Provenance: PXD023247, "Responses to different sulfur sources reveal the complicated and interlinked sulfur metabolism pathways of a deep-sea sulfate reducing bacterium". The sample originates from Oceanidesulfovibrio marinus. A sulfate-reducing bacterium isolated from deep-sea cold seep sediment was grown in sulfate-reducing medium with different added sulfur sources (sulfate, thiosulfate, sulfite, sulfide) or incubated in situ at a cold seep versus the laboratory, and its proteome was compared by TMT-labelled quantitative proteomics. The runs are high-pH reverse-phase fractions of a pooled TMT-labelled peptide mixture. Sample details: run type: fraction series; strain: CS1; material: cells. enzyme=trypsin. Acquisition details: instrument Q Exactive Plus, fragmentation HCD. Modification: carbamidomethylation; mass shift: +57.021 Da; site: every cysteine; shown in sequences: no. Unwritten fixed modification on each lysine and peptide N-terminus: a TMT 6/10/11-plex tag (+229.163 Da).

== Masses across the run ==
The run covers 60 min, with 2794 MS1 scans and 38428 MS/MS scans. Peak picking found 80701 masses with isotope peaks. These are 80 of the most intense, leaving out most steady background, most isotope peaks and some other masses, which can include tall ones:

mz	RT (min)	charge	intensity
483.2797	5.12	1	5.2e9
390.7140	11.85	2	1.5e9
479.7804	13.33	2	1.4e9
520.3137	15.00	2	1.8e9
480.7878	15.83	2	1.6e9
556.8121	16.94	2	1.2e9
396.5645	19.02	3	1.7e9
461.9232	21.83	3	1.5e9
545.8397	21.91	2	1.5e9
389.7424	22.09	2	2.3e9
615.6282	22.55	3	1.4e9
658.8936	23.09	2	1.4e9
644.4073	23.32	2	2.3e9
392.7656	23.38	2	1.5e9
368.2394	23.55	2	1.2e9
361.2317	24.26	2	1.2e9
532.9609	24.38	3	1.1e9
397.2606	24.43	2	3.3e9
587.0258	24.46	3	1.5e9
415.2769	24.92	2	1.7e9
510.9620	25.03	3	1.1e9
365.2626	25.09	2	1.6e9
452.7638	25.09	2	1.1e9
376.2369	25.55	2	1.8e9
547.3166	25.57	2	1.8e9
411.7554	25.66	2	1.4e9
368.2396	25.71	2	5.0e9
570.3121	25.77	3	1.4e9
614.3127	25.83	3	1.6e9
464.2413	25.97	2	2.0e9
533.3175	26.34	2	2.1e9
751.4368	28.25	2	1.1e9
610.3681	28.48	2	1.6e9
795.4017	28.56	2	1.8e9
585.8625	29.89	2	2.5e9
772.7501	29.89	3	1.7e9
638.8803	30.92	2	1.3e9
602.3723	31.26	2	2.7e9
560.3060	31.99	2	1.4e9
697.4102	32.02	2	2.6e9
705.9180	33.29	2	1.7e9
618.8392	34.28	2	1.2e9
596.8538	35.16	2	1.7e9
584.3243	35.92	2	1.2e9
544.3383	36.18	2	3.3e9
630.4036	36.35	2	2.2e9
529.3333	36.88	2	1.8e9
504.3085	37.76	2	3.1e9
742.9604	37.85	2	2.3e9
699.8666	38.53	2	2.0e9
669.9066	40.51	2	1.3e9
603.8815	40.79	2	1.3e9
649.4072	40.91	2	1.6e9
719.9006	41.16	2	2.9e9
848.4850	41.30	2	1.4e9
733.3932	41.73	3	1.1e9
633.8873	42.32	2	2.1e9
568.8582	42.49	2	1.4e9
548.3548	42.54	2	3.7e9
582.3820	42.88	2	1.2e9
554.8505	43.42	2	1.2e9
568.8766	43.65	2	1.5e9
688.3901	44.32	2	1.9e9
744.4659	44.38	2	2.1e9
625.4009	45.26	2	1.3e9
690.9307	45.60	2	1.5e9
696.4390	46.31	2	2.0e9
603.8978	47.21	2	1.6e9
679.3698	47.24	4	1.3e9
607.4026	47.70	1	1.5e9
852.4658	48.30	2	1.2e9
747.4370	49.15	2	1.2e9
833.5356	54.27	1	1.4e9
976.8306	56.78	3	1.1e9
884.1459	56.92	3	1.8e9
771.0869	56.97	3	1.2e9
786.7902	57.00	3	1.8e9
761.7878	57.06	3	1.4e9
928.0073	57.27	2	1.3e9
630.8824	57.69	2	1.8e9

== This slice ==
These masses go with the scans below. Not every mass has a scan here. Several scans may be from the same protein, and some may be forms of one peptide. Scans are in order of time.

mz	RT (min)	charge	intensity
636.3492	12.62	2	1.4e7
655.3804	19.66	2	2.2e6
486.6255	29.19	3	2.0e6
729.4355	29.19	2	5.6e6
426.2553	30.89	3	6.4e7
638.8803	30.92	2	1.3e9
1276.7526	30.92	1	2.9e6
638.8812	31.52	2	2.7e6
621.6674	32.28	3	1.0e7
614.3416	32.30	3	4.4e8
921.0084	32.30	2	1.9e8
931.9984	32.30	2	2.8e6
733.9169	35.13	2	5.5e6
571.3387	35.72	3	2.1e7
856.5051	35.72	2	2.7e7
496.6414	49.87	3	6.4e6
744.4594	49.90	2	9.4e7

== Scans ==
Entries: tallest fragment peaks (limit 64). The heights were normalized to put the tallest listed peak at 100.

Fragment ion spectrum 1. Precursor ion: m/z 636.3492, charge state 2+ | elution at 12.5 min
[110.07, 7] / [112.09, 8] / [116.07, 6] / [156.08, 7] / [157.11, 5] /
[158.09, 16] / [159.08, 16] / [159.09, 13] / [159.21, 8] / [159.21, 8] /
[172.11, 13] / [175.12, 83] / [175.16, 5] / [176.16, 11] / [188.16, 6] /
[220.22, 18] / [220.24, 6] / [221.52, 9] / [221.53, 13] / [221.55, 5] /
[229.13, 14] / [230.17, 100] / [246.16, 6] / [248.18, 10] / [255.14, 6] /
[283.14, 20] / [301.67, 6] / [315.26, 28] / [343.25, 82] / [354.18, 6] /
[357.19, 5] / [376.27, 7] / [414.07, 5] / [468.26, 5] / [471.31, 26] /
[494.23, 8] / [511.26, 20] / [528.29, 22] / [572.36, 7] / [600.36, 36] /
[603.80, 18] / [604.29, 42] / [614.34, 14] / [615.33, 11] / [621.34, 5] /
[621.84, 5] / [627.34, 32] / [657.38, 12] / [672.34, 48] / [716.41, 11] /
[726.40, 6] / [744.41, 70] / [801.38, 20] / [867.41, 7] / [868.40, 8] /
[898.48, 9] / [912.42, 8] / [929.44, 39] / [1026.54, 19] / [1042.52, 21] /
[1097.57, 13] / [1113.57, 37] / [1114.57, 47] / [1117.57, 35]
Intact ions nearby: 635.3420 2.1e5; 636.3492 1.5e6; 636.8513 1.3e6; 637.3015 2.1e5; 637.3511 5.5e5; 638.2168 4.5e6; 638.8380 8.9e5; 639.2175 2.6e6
Possible sequences:
1. LQEGSPGQAR | 0.99
Ions assigned:
  175.12 y1
  246.16 y2
  528.29 y5
  672.34 y7
  801.38 y8
  929.44 y9
  343.25 b1
  471.31 b2
  600.36 b3
  657.38 b4
  744.41 b5
  898.48 b7
  1026.54 b8
  1097.57 b9
  157.11 y1-H2O
  158.09 y1-NH3
  229.13 y2-NH3
  357.19 y3-NH3
  511.26 y5-NH3
  912.42 y9-NH3
  726.40 b5-H2O
  315.26 a1
  572.36 a3
  716.41 a5
  627.34 parent-H2O^2+
  283.14 internal PGQ
  354.18 internal PGQA
  112.09 immonium R-NH3
  230.17 whole tag

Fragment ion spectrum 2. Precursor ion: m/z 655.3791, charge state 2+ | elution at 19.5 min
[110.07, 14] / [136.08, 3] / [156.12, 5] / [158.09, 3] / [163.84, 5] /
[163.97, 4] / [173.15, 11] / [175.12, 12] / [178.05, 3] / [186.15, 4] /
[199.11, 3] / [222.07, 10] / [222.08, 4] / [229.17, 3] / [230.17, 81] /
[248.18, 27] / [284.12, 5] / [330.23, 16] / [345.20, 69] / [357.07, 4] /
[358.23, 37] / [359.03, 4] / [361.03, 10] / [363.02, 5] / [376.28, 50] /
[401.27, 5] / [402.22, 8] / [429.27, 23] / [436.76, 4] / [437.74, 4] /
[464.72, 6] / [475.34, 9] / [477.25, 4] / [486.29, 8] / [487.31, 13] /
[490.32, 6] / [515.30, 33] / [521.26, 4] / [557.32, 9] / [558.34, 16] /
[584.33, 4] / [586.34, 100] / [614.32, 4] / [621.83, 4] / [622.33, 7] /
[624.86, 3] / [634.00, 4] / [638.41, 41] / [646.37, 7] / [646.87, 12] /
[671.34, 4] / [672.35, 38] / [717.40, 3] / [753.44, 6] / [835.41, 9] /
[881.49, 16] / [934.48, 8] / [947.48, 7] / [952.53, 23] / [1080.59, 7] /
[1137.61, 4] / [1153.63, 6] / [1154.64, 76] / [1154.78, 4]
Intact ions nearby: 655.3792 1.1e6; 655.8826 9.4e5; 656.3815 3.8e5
Possible sequences:
1. QAEGGYVK | 0.95
Ions assigned:
  376.28 y1
  475.34 y2
  638.41 y3
  881.49 y6
  952.53 y7
  358.23 b1
  429.27 b2
  672.35 b5
  835.41 b6
  934.48 b7
  330.23 a1
  401.27 a2
  646.37 parent-H2O^2+
  646.87 parent-NH3^2+
  136.08 immonium Y
  230.17 whole tag

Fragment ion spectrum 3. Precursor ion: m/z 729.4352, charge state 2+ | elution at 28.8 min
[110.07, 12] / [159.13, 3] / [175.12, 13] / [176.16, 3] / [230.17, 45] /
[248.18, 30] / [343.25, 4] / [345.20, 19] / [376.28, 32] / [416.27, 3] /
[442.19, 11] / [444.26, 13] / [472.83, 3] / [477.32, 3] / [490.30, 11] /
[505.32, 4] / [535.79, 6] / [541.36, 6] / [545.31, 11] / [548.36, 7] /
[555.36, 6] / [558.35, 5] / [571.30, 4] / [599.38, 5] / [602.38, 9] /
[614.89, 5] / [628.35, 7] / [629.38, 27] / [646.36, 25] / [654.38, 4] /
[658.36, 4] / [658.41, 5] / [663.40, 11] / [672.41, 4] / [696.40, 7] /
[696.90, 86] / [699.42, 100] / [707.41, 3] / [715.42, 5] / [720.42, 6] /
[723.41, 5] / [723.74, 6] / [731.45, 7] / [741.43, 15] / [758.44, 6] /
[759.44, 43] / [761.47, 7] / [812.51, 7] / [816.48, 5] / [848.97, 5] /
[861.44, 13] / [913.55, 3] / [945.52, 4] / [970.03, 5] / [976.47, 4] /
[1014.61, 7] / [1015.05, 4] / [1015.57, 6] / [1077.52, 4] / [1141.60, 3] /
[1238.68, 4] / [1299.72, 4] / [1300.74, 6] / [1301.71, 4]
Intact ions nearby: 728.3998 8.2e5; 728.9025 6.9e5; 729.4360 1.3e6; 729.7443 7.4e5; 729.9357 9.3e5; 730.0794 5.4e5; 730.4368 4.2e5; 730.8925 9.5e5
Possible sequences:
1. DVTTLPPEK | 0.99
Ions assigned:
  376.28 y1
  505.32 y2
  602.38 y3
  699.42 y4
  812.51 y5
  913.55 y6
  1014.61 y7
  345.20 b1
  444.26 b2
  545.31 b3
  646.36 b4
  759.44 b5
  628.35 b4-H2O
  741.43 b5-H2O
  416.27 a2
  731.45 a5
  720.42 parent-H2O^2+
  230.17 whole tag

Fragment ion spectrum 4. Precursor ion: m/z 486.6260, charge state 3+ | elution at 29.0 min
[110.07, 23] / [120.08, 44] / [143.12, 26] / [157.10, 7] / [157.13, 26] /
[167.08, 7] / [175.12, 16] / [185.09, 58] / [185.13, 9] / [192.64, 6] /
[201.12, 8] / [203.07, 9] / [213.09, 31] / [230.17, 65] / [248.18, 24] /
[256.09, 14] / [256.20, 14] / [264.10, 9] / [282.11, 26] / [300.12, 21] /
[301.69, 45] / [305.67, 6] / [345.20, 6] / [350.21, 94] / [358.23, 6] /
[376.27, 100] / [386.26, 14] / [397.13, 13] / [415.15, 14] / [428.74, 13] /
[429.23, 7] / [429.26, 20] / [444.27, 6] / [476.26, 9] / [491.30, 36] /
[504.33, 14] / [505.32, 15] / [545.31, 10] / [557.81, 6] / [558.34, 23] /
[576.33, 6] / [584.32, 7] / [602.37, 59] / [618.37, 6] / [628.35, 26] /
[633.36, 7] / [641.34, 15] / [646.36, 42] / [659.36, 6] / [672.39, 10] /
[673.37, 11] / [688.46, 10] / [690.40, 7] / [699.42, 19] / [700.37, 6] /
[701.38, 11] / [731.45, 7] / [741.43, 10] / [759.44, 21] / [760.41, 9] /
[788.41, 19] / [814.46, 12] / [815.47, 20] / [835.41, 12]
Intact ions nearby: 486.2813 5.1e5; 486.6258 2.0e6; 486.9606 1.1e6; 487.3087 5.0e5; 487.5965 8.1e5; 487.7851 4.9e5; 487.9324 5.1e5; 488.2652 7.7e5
The same neutral mass as scan 3, at another charge and at about the same time. The peaks in common include scan 3's b2, b3, b4, b5, y1, y2, y3 and y4.
Possible sequences:
1. DVTTLPPEK | 0.99
Ions assigned:
  376.27 y1
  505.32 y2
  602.37 y3
  301.69 y3^2+
  699.42 y4
  350.21 y4^2+
  345.20 b1
  444.27 b2
  545.31 b3
  646.36 b4
  759.44 b5
  628.35 b4-H2O
  741.43 b5-H2O
  618.37 a4
  731.45 a5
  230.17 whole tag

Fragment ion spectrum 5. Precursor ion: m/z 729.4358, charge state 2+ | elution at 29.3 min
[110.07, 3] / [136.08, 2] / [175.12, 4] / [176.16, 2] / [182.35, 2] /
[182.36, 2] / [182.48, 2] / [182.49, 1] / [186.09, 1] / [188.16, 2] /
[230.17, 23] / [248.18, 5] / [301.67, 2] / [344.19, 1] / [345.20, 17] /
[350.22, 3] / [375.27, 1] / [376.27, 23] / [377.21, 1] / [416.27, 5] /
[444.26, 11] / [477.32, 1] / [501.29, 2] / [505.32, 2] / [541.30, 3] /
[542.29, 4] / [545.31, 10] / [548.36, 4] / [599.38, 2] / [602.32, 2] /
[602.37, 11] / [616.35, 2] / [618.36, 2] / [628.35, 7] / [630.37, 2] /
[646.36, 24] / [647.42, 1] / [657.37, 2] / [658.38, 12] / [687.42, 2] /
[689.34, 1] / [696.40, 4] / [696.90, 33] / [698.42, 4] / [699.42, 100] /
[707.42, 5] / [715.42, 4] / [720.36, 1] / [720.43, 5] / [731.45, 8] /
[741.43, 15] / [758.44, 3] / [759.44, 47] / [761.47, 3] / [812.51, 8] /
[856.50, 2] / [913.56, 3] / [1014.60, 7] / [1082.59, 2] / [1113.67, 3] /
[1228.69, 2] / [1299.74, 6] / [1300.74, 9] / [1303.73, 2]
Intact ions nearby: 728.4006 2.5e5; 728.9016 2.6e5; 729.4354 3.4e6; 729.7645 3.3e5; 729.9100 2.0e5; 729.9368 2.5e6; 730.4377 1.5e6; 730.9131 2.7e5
The same neutral mass as scan 4, at another charge and at about the same time. Recurring here: scan 4's b3, b4, b5, y1, y2, y3, y4 and y4^2+.
Possible sequences:
1. DVTTLPPEK | 0.99
Ions assigned:
  376.27 y1
  505.32 y2
  602.37 y3
  699.42 y4
  350.22 y4^2+
  812.51 y5
  913.56 y6
  1014.60 y7
  1113.67 y8
  345.20 b1
  444.26 b2
  545.31 b3
  646.36 b4
  759.44 b5
  856.50 b6
  1082.59 b8
  628.35 b4-H2O
  741.43 b5-H2O
  416.27 a2
  618.36 a4
  731.45 a5
  720.43 parent-H2O^2+
  230.17 whole tag

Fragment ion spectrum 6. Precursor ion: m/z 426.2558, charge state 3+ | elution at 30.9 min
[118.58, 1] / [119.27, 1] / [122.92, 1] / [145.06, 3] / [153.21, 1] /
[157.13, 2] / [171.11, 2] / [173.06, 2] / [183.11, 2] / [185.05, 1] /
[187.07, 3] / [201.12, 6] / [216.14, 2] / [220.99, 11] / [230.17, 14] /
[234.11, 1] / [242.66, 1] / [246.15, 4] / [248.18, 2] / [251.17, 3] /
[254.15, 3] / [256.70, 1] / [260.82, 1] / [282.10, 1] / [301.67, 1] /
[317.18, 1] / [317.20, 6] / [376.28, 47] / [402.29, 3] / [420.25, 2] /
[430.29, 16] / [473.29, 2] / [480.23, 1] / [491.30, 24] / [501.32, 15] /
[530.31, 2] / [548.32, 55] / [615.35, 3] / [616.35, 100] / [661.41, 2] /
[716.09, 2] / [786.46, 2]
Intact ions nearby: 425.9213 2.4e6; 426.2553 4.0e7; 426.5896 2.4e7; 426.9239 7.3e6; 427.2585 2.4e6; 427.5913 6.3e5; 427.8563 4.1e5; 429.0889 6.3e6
Possible sequences:
1. SIADLGDK | 0.99
Ions assigned:
  376.28 y1
  491.30 y2
  246.15 y2^2+
  548.32 y3
  661.41 y4
  317.20 b1
  430.29 b2
  501.32 b3
  616.35 b4
  786.46 b6
  473.29 y2-H2O
  530.31 y3-H2O
  402.29 a2
  420.25 parent-H2O^3+
  145.06 internal GD-CO
  171.11 internal LG
  173.06 internal GD
  187.07 internal AD
  230.17 whole tag

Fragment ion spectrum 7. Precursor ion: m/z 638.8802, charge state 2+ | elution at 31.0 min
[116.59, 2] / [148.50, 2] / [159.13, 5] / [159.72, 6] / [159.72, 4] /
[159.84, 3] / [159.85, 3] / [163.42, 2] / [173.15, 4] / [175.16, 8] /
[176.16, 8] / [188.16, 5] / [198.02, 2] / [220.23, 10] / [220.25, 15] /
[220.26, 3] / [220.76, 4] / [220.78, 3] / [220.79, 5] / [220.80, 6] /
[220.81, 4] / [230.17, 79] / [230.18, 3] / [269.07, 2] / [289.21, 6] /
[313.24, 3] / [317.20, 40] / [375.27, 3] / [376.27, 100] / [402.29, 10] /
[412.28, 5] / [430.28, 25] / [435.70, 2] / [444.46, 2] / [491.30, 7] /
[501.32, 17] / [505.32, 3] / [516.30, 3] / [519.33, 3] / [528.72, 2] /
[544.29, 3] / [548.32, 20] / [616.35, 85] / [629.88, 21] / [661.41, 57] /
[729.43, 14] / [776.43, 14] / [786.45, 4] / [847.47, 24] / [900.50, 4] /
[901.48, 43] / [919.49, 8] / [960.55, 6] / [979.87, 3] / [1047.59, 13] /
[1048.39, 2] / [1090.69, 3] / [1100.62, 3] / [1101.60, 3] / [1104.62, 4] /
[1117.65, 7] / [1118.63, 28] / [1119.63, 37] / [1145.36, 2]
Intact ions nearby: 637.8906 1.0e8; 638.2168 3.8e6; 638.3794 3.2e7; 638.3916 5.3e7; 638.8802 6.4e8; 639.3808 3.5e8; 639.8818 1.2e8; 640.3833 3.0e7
The same neutral mass as scan 6, at another charge and at about the same time. Recurring here: that scan's b2, b3, b4, b6, y1, y2, y3 and y4.
Possible sequences:
1. SIADLGDK | 0.99
Ions assigned:
  376.27 y1
  491.30 y2
  548.32 y3
  661.41 y4
  776.43 y5
  847.47 y6
  960.55 y7
  317.20 b1
  430.28 b2
  501.32 b3
  616.35 b4
  729.43 b5
  786.45 b6
  901.48 b7
  412.28 b2-H2O
  289.21 a1
  402.29 a2
  629.88 parent-H2O^2+
  230.17 whole tag

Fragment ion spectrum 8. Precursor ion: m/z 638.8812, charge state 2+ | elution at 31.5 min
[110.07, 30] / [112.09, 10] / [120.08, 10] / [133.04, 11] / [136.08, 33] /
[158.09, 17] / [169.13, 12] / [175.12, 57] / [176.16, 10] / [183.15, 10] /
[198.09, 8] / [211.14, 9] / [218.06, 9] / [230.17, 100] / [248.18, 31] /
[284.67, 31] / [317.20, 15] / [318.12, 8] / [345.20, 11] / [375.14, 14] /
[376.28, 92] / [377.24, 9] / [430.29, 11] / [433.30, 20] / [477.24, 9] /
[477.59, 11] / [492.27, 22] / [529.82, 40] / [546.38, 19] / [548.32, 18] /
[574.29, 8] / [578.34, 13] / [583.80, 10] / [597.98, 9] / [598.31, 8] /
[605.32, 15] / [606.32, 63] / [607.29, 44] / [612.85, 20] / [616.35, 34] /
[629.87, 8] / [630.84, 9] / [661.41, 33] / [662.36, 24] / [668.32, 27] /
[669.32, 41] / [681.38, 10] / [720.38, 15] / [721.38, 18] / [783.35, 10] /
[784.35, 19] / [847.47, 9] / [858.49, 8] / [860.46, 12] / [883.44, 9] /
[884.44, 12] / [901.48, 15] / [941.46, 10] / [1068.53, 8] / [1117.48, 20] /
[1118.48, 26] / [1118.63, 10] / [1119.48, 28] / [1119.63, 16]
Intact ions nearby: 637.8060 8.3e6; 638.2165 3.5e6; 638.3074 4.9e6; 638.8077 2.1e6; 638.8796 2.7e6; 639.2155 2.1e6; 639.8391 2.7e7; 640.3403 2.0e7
The same precursor as scan 7. The peaks in common include that scan's b1, b2, b4, b7, y1, y3, y4 and y6.
Possible sequences:
1. SIADLGDK | 0.98
Ions assigned:
  376.28 y1
  548.32 y3
  661.41 y4
  847.47 y6
  317.20 b1
  430.29 b2
  616.35 b4
  901.48 b7
  629.87 parent-H2O^2+
  230.17 whole tag

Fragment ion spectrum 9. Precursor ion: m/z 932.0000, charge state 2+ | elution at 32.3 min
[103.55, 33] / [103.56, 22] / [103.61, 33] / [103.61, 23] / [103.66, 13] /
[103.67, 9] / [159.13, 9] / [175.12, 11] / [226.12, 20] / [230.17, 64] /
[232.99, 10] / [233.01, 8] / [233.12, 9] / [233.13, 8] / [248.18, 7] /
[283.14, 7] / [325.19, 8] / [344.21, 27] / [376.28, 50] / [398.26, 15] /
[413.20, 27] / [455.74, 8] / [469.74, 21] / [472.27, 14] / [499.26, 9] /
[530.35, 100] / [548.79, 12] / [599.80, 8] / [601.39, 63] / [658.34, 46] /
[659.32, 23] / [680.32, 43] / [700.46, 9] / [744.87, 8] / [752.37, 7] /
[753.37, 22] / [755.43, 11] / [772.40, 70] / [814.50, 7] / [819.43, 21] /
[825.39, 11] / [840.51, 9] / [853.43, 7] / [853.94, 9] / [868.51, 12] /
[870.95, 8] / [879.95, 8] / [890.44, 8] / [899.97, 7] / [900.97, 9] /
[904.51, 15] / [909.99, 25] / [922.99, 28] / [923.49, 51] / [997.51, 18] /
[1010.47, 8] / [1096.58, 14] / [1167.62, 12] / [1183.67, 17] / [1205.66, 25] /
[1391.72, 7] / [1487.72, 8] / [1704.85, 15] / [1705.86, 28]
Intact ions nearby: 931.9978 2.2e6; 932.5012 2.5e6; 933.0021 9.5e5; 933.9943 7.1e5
Possible sequences:
1. NQADTLIYSTEK + a sodium ion in place of a proton (+21.982 Da) (site open) | 0.25
Ions assigned:
  376.28 y1
  1205.66 y8
  1391.72 y10
  344.21 b1
  472.27 b2
  658.34 b4
  1487.72 b11
  922.99 parent-H2O^2+
  923.49 parent-NH3^2+
  230.17 whole tag

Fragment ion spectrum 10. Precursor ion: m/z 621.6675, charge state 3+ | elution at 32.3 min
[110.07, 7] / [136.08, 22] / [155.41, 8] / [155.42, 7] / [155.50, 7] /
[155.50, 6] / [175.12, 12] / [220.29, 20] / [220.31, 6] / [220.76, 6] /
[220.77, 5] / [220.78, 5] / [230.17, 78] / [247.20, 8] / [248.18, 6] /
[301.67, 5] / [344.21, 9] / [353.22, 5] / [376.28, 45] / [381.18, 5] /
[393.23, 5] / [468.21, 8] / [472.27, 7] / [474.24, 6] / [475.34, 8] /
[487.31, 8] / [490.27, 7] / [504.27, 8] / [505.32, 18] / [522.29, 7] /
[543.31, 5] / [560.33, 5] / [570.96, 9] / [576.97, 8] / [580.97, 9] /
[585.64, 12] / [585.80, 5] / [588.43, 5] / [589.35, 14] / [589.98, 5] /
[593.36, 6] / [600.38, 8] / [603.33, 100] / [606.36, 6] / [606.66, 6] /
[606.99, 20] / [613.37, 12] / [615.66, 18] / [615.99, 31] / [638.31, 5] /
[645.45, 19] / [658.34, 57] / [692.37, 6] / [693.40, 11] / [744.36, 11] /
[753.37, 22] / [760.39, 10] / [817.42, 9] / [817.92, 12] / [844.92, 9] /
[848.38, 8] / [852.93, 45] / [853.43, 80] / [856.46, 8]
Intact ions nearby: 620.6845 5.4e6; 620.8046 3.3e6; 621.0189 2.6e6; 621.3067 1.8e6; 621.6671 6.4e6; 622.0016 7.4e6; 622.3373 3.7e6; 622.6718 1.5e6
Possible sequences: no peptide assigned

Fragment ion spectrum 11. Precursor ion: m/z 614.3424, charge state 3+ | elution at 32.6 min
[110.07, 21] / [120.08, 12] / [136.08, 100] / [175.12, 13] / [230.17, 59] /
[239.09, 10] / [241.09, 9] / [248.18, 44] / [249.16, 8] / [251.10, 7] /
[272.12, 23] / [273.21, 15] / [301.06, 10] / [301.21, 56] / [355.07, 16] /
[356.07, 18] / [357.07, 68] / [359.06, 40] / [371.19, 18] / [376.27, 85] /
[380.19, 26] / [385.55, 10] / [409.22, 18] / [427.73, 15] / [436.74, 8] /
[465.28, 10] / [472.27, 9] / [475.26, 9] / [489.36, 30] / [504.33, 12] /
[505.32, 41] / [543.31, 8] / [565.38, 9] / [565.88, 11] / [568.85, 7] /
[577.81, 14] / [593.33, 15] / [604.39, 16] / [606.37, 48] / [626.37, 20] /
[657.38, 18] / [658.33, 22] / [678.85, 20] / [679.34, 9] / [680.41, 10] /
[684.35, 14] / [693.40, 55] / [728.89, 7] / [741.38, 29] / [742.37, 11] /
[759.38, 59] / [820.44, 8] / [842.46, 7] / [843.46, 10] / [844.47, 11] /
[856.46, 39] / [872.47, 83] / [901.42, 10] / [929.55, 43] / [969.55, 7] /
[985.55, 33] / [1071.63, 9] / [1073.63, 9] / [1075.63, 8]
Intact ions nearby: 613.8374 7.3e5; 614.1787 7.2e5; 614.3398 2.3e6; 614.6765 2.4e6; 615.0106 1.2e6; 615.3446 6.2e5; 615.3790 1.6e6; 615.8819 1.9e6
Possible sequences:
1. NQADTLIYSTEK | 0.99
Ions assigned:
  376.27 y1
  505.32 y2
  606.37 y3
  693.40 y4
  856.46 y5
  969.55 y6
  472.27 b2
  543.31 b3
  658.33 b4
  759.38 b5
  872.47 b6
  985.55 b7
  844.47 a6
  251.10 internal YS
  136.08 immonium Y
  230.17 whole tag

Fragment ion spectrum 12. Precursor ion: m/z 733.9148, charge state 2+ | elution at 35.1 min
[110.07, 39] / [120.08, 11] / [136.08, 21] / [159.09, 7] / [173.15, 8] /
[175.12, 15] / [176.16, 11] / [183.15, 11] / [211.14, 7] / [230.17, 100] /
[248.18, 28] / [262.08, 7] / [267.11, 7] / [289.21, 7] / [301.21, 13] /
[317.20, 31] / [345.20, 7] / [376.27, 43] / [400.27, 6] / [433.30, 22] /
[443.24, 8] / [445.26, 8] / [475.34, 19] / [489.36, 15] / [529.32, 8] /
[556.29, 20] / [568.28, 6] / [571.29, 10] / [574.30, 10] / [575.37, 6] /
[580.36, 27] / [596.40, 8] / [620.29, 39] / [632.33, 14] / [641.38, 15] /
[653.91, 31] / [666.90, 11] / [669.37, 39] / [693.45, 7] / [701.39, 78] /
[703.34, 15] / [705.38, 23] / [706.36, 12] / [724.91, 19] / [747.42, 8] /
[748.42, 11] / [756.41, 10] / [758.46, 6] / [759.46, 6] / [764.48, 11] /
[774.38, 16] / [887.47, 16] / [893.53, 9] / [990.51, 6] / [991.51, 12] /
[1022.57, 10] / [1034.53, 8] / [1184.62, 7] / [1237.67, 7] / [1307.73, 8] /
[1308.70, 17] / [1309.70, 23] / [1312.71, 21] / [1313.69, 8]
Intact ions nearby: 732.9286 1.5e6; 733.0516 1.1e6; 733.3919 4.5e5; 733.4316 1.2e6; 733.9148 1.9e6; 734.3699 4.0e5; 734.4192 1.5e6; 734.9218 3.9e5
Possible sequences:
1. SGAEEAIFGK | 0.99
Ions assigned:
  376.27 y1
  433.30 y2
  580.36 y3
  693.45 y4
  764.48 y5
  893.53 y6
  1022.57 y7
  317.20 b1
  445.26 b3
  574.30 b4
  703.34 b5
  774.38 b6
  887.47 b7
  1034.53 b8
  556.29 b4-H2O
  289.21 a1
  724.91 parent-H2O^2+
  120.08 immonium F
  230.17 whole tag

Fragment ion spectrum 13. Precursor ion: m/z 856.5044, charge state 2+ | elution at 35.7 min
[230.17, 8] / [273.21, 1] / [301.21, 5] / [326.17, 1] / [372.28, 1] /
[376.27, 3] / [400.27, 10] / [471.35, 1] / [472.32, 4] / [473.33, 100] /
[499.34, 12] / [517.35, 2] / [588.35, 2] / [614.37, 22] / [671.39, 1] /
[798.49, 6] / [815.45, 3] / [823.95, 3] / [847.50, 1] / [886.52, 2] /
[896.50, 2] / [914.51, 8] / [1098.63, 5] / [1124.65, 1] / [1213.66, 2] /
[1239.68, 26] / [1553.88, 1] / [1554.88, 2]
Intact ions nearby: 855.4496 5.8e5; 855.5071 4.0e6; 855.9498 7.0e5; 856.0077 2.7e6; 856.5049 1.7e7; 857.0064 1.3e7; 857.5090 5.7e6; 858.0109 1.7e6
Possible sequences:
1. AVVN(deam)GGSVPLDPK | 0.99
Ions assigned:
  376.27 y1
  473.33 y2
  588.35 y3
  798.49 y5
  1098.63 y9
  1213.66 y10
  301.21 b1
  400.27 b2
  499.34 b3
  614.37 b4
  671.39 b5
  815.45 b7
  914.51 b8
  1124.65 b10
  1239.68 b11
  896.50 b8-H2O
  273.21 a1
  372.28 a2
  471.35 a3
  886.52 a8
  847.50 parent-H2O^2+
  326.17 internal PLD
  230.17 whole tag

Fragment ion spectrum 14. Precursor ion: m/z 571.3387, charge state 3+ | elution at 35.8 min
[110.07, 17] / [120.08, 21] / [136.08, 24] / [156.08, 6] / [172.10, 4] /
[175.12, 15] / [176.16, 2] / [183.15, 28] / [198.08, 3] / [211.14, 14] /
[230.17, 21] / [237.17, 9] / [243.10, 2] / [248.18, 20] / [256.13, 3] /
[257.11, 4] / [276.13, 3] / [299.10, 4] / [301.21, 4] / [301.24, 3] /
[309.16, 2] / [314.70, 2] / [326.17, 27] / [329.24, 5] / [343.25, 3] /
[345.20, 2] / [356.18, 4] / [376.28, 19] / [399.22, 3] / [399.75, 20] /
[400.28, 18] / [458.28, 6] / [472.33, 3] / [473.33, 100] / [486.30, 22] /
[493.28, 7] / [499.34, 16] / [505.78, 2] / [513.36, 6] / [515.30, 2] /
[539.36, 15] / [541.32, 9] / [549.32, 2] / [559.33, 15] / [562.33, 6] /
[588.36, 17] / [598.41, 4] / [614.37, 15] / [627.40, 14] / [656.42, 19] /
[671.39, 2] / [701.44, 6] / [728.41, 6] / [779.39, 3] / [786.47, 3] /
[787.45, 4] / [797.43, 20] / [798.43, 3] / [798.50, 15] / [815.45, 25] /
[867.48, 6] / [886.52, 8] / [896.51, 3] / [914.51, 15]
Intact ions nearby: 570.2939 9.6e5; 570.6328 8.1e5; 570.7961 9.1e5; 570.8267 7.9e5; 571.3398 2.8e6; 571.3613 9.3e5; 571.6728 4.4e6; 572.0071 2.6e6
The same neutral mass as scan 13, at another charge and at about the same time. The peaks in common include scan 13's b3, b4, b5, b7, b8, y1, y2 and y3.
Possible sequences:
1. AVVN(deam)GGSVPLDPK | 0.99
Ions assigned:
  376.28 y1
  473.33 y2
  237.17 y2^2+
  588.36 y3
  701.44 y4
  399.75 y5^2+
  301.21 b1
  400.28 b2
  499.34 b3
  614.37 b4
  671.39 b5
  728.41 b6
  815.45 b7
  914.51 b8
  797.43 b7-H2O
  896.51 b8-H2O
  787.45 a7
  886.52 a8
  183.15 internal PL-CO
  211.14 internal PL
  326.17 internal PLD
  230.17 whole tag

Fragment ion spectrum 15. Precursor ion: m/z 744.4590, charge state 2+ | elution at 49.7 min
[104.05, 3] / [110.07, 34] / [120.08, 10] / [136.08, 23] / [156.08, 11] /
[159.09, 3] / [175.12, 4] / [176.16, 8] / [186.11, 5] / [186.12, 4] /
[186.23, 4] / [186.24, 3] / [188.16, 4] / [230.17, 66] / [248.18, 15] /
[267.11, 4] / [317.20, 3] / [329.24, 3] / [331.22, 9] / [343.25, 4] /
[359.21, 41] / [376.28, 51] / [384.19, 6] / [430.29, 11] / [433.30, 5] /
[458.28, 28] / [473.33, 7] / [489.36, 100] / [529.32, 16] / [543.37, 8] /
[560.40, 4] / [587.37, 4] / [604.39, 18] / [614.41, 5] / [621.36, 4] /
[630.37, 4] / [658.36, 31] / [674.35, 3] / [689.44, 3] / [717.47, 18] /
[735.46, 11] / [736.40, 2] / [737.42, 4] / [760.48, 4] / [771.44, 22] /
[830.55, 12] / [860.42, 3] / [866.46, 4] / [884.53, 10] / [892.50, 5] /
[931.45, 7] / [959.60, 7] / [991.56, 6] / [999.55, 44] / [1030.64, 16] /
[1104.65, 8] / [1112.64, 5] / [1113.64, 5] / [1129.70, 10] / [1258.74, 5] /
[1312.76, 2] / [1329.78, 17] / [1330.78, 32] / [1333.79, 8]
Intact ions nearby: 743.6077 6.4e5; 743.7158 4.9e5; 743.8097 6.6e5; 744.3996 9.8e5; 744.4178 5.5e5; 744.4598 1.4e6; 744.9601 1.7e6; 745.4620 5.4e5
Possible sequences:
1. EVAEILDLK | 0.99
Ions assigned:
  376.28 y1
  489.36 y2
  604.39 y3
  717.47 y4
  830.55 y5
  959.60 y6
  1030.64 y7
  1129.70 y8
  359.21 b1
  458.28 b2
  529.32 b3
  658.36 b4
  771.44 b5
  884.53 b6
  999.55 b7
  1112.64 b8
  331.22 a1
  430.29 a2
  630.37 a4
  735.46 parent-H2O^2+
  230.17 whole tag
  1113.64 b8 isotope

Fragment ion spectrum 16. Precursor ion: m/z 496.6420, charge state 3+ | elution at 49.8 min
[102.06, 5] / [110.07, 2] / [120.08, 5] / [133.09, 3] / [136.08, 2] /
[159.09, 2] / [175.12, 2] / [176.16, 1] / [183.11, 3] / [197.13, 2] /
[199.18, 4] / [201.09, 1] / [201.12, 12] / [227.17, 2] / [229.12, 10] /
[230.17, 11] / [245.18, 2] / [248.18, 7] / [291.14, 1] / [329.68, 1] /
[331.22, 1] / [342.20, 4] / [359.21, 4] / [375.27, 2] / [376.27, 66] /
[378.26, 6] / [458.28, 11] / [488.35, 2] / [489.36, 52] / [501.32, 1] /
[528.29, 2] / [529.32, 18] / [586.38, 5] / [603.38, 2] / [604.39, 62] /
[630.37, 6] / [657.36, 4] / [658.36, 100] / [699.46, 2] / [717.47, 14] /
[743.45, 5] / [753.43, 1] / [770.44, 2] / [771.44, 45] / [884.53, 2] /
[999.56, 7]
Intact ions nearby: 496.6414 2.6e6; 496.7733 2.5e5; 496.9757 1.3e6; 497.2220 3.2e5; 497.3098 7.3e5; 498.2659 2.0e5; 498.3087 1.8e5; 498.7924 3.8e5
The same neutral mass as scan 15, at another charge and at about the same time. Recurring here: scan 15's b4, b5, b6, b7, y1, y2, y3 and y4.
Possible sequences:
1. EVAEILDLK | 0.99
Ions assigned:
  376.27 y1
  489.36 y2
  245.18 y2^2+
  604.39 y3
  717.47 y4
  359.21 b1
  458.28 b2
  529.32 b3
  658.36 b4
  771.44 b5
  884.53 b6
  999.56 b7
  586.38 y3-H2O
  699.46 y4-H2O
  753.43 b5-H2O
  331.22 a1
  501.32 a3
  630.37 a4
  743.45 a5
  199.18 internal IL-CO
  201.09 internal AE
  201.12 internal LD-CO
  227.17 internal IL
  229.12 internal LD
  342.20 internal ILD
  102.06 immonium E
  230.17 whole tag

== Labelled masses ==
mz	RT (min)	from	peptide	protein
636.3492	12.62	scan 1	LQEGSPGQAR	PD-(D/E)XK nuclease family protein (A0ABX6NFE1)
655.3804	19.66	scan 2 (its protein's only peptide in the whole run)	QAEGGYVK	histidine kinase (A0ABX6NEC5) (rests on one peptide)
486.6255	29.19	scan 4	DVTTLPPEK	ABC transporter ATP-binding protein (A0A6P1ZE91)
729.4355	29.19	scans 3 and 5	DVTTLPPEK	ABC transporter ATP-binding protein (A0A6P1ZE91)
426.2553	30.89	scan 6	SIADLGDK	dnaK
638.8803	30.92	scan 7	SIADLGDK	dnaK
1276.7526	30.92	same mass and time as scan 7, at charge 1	SIADLGDK	dnaK
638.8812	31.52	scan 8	SIADLGDK	dnaK
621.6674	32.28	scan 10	unknown	-
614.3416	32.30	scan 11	NQADTLIYSTEK	dnaK
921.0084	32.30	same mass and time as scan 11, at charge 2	NQADTLIYSTEK	dnaK
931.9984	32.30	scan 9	NQADTLIYSTEK + a sodium ion in place of a proton (+21.982 Da) (site open) (only a guess)	dnaK, if the peptide is right
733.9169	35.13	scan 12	SGAEEAIFGK	PD-(D/E)XK nuclease family protein (A0ABX6NFE1)
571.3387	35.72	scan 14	AVVN(deam)GGSVPLDPK	ABC transporter ATP-binding protein (A0A6P1ZE91)
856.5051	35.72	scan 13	AVVN(deam)GGSVPLDPK	ABC transporter ATP-binding protein (A0A6P1ZE91)
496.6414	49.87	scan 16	EVAEILDLK	ABC transporter ATP-binding protein (A0A6P1ZE91)
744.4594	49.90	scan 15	EVAEILDLK	ABC transporter ATP-binding protein (A0A6P1ZE91)

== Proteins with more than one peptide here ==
- Scans 1 and 12: 2 peptides of PD-(D/E)XK nuclease family protein (E8L03_05775, A0ABX6NFE1). These scans cover residues 361-370 and 943-952 of its 1012 residues.
- Scans 3, 4, 5, 13, 14, 15 and 16: 3 peptides of ABC transporter ATP-binding protein (DQK91_16810, A0A6P1ZE91). These scans cover residues 72-80, 122-130 and 258-270 of its 363 residues.
- Scans 6, 7, 8 and 11: 2 peptides of Chaperone protein DnaK (dnaK, A0A6P1ZEN0). These scans cover residues 531-550 of its 638 residues. Scan 9 may belong here too.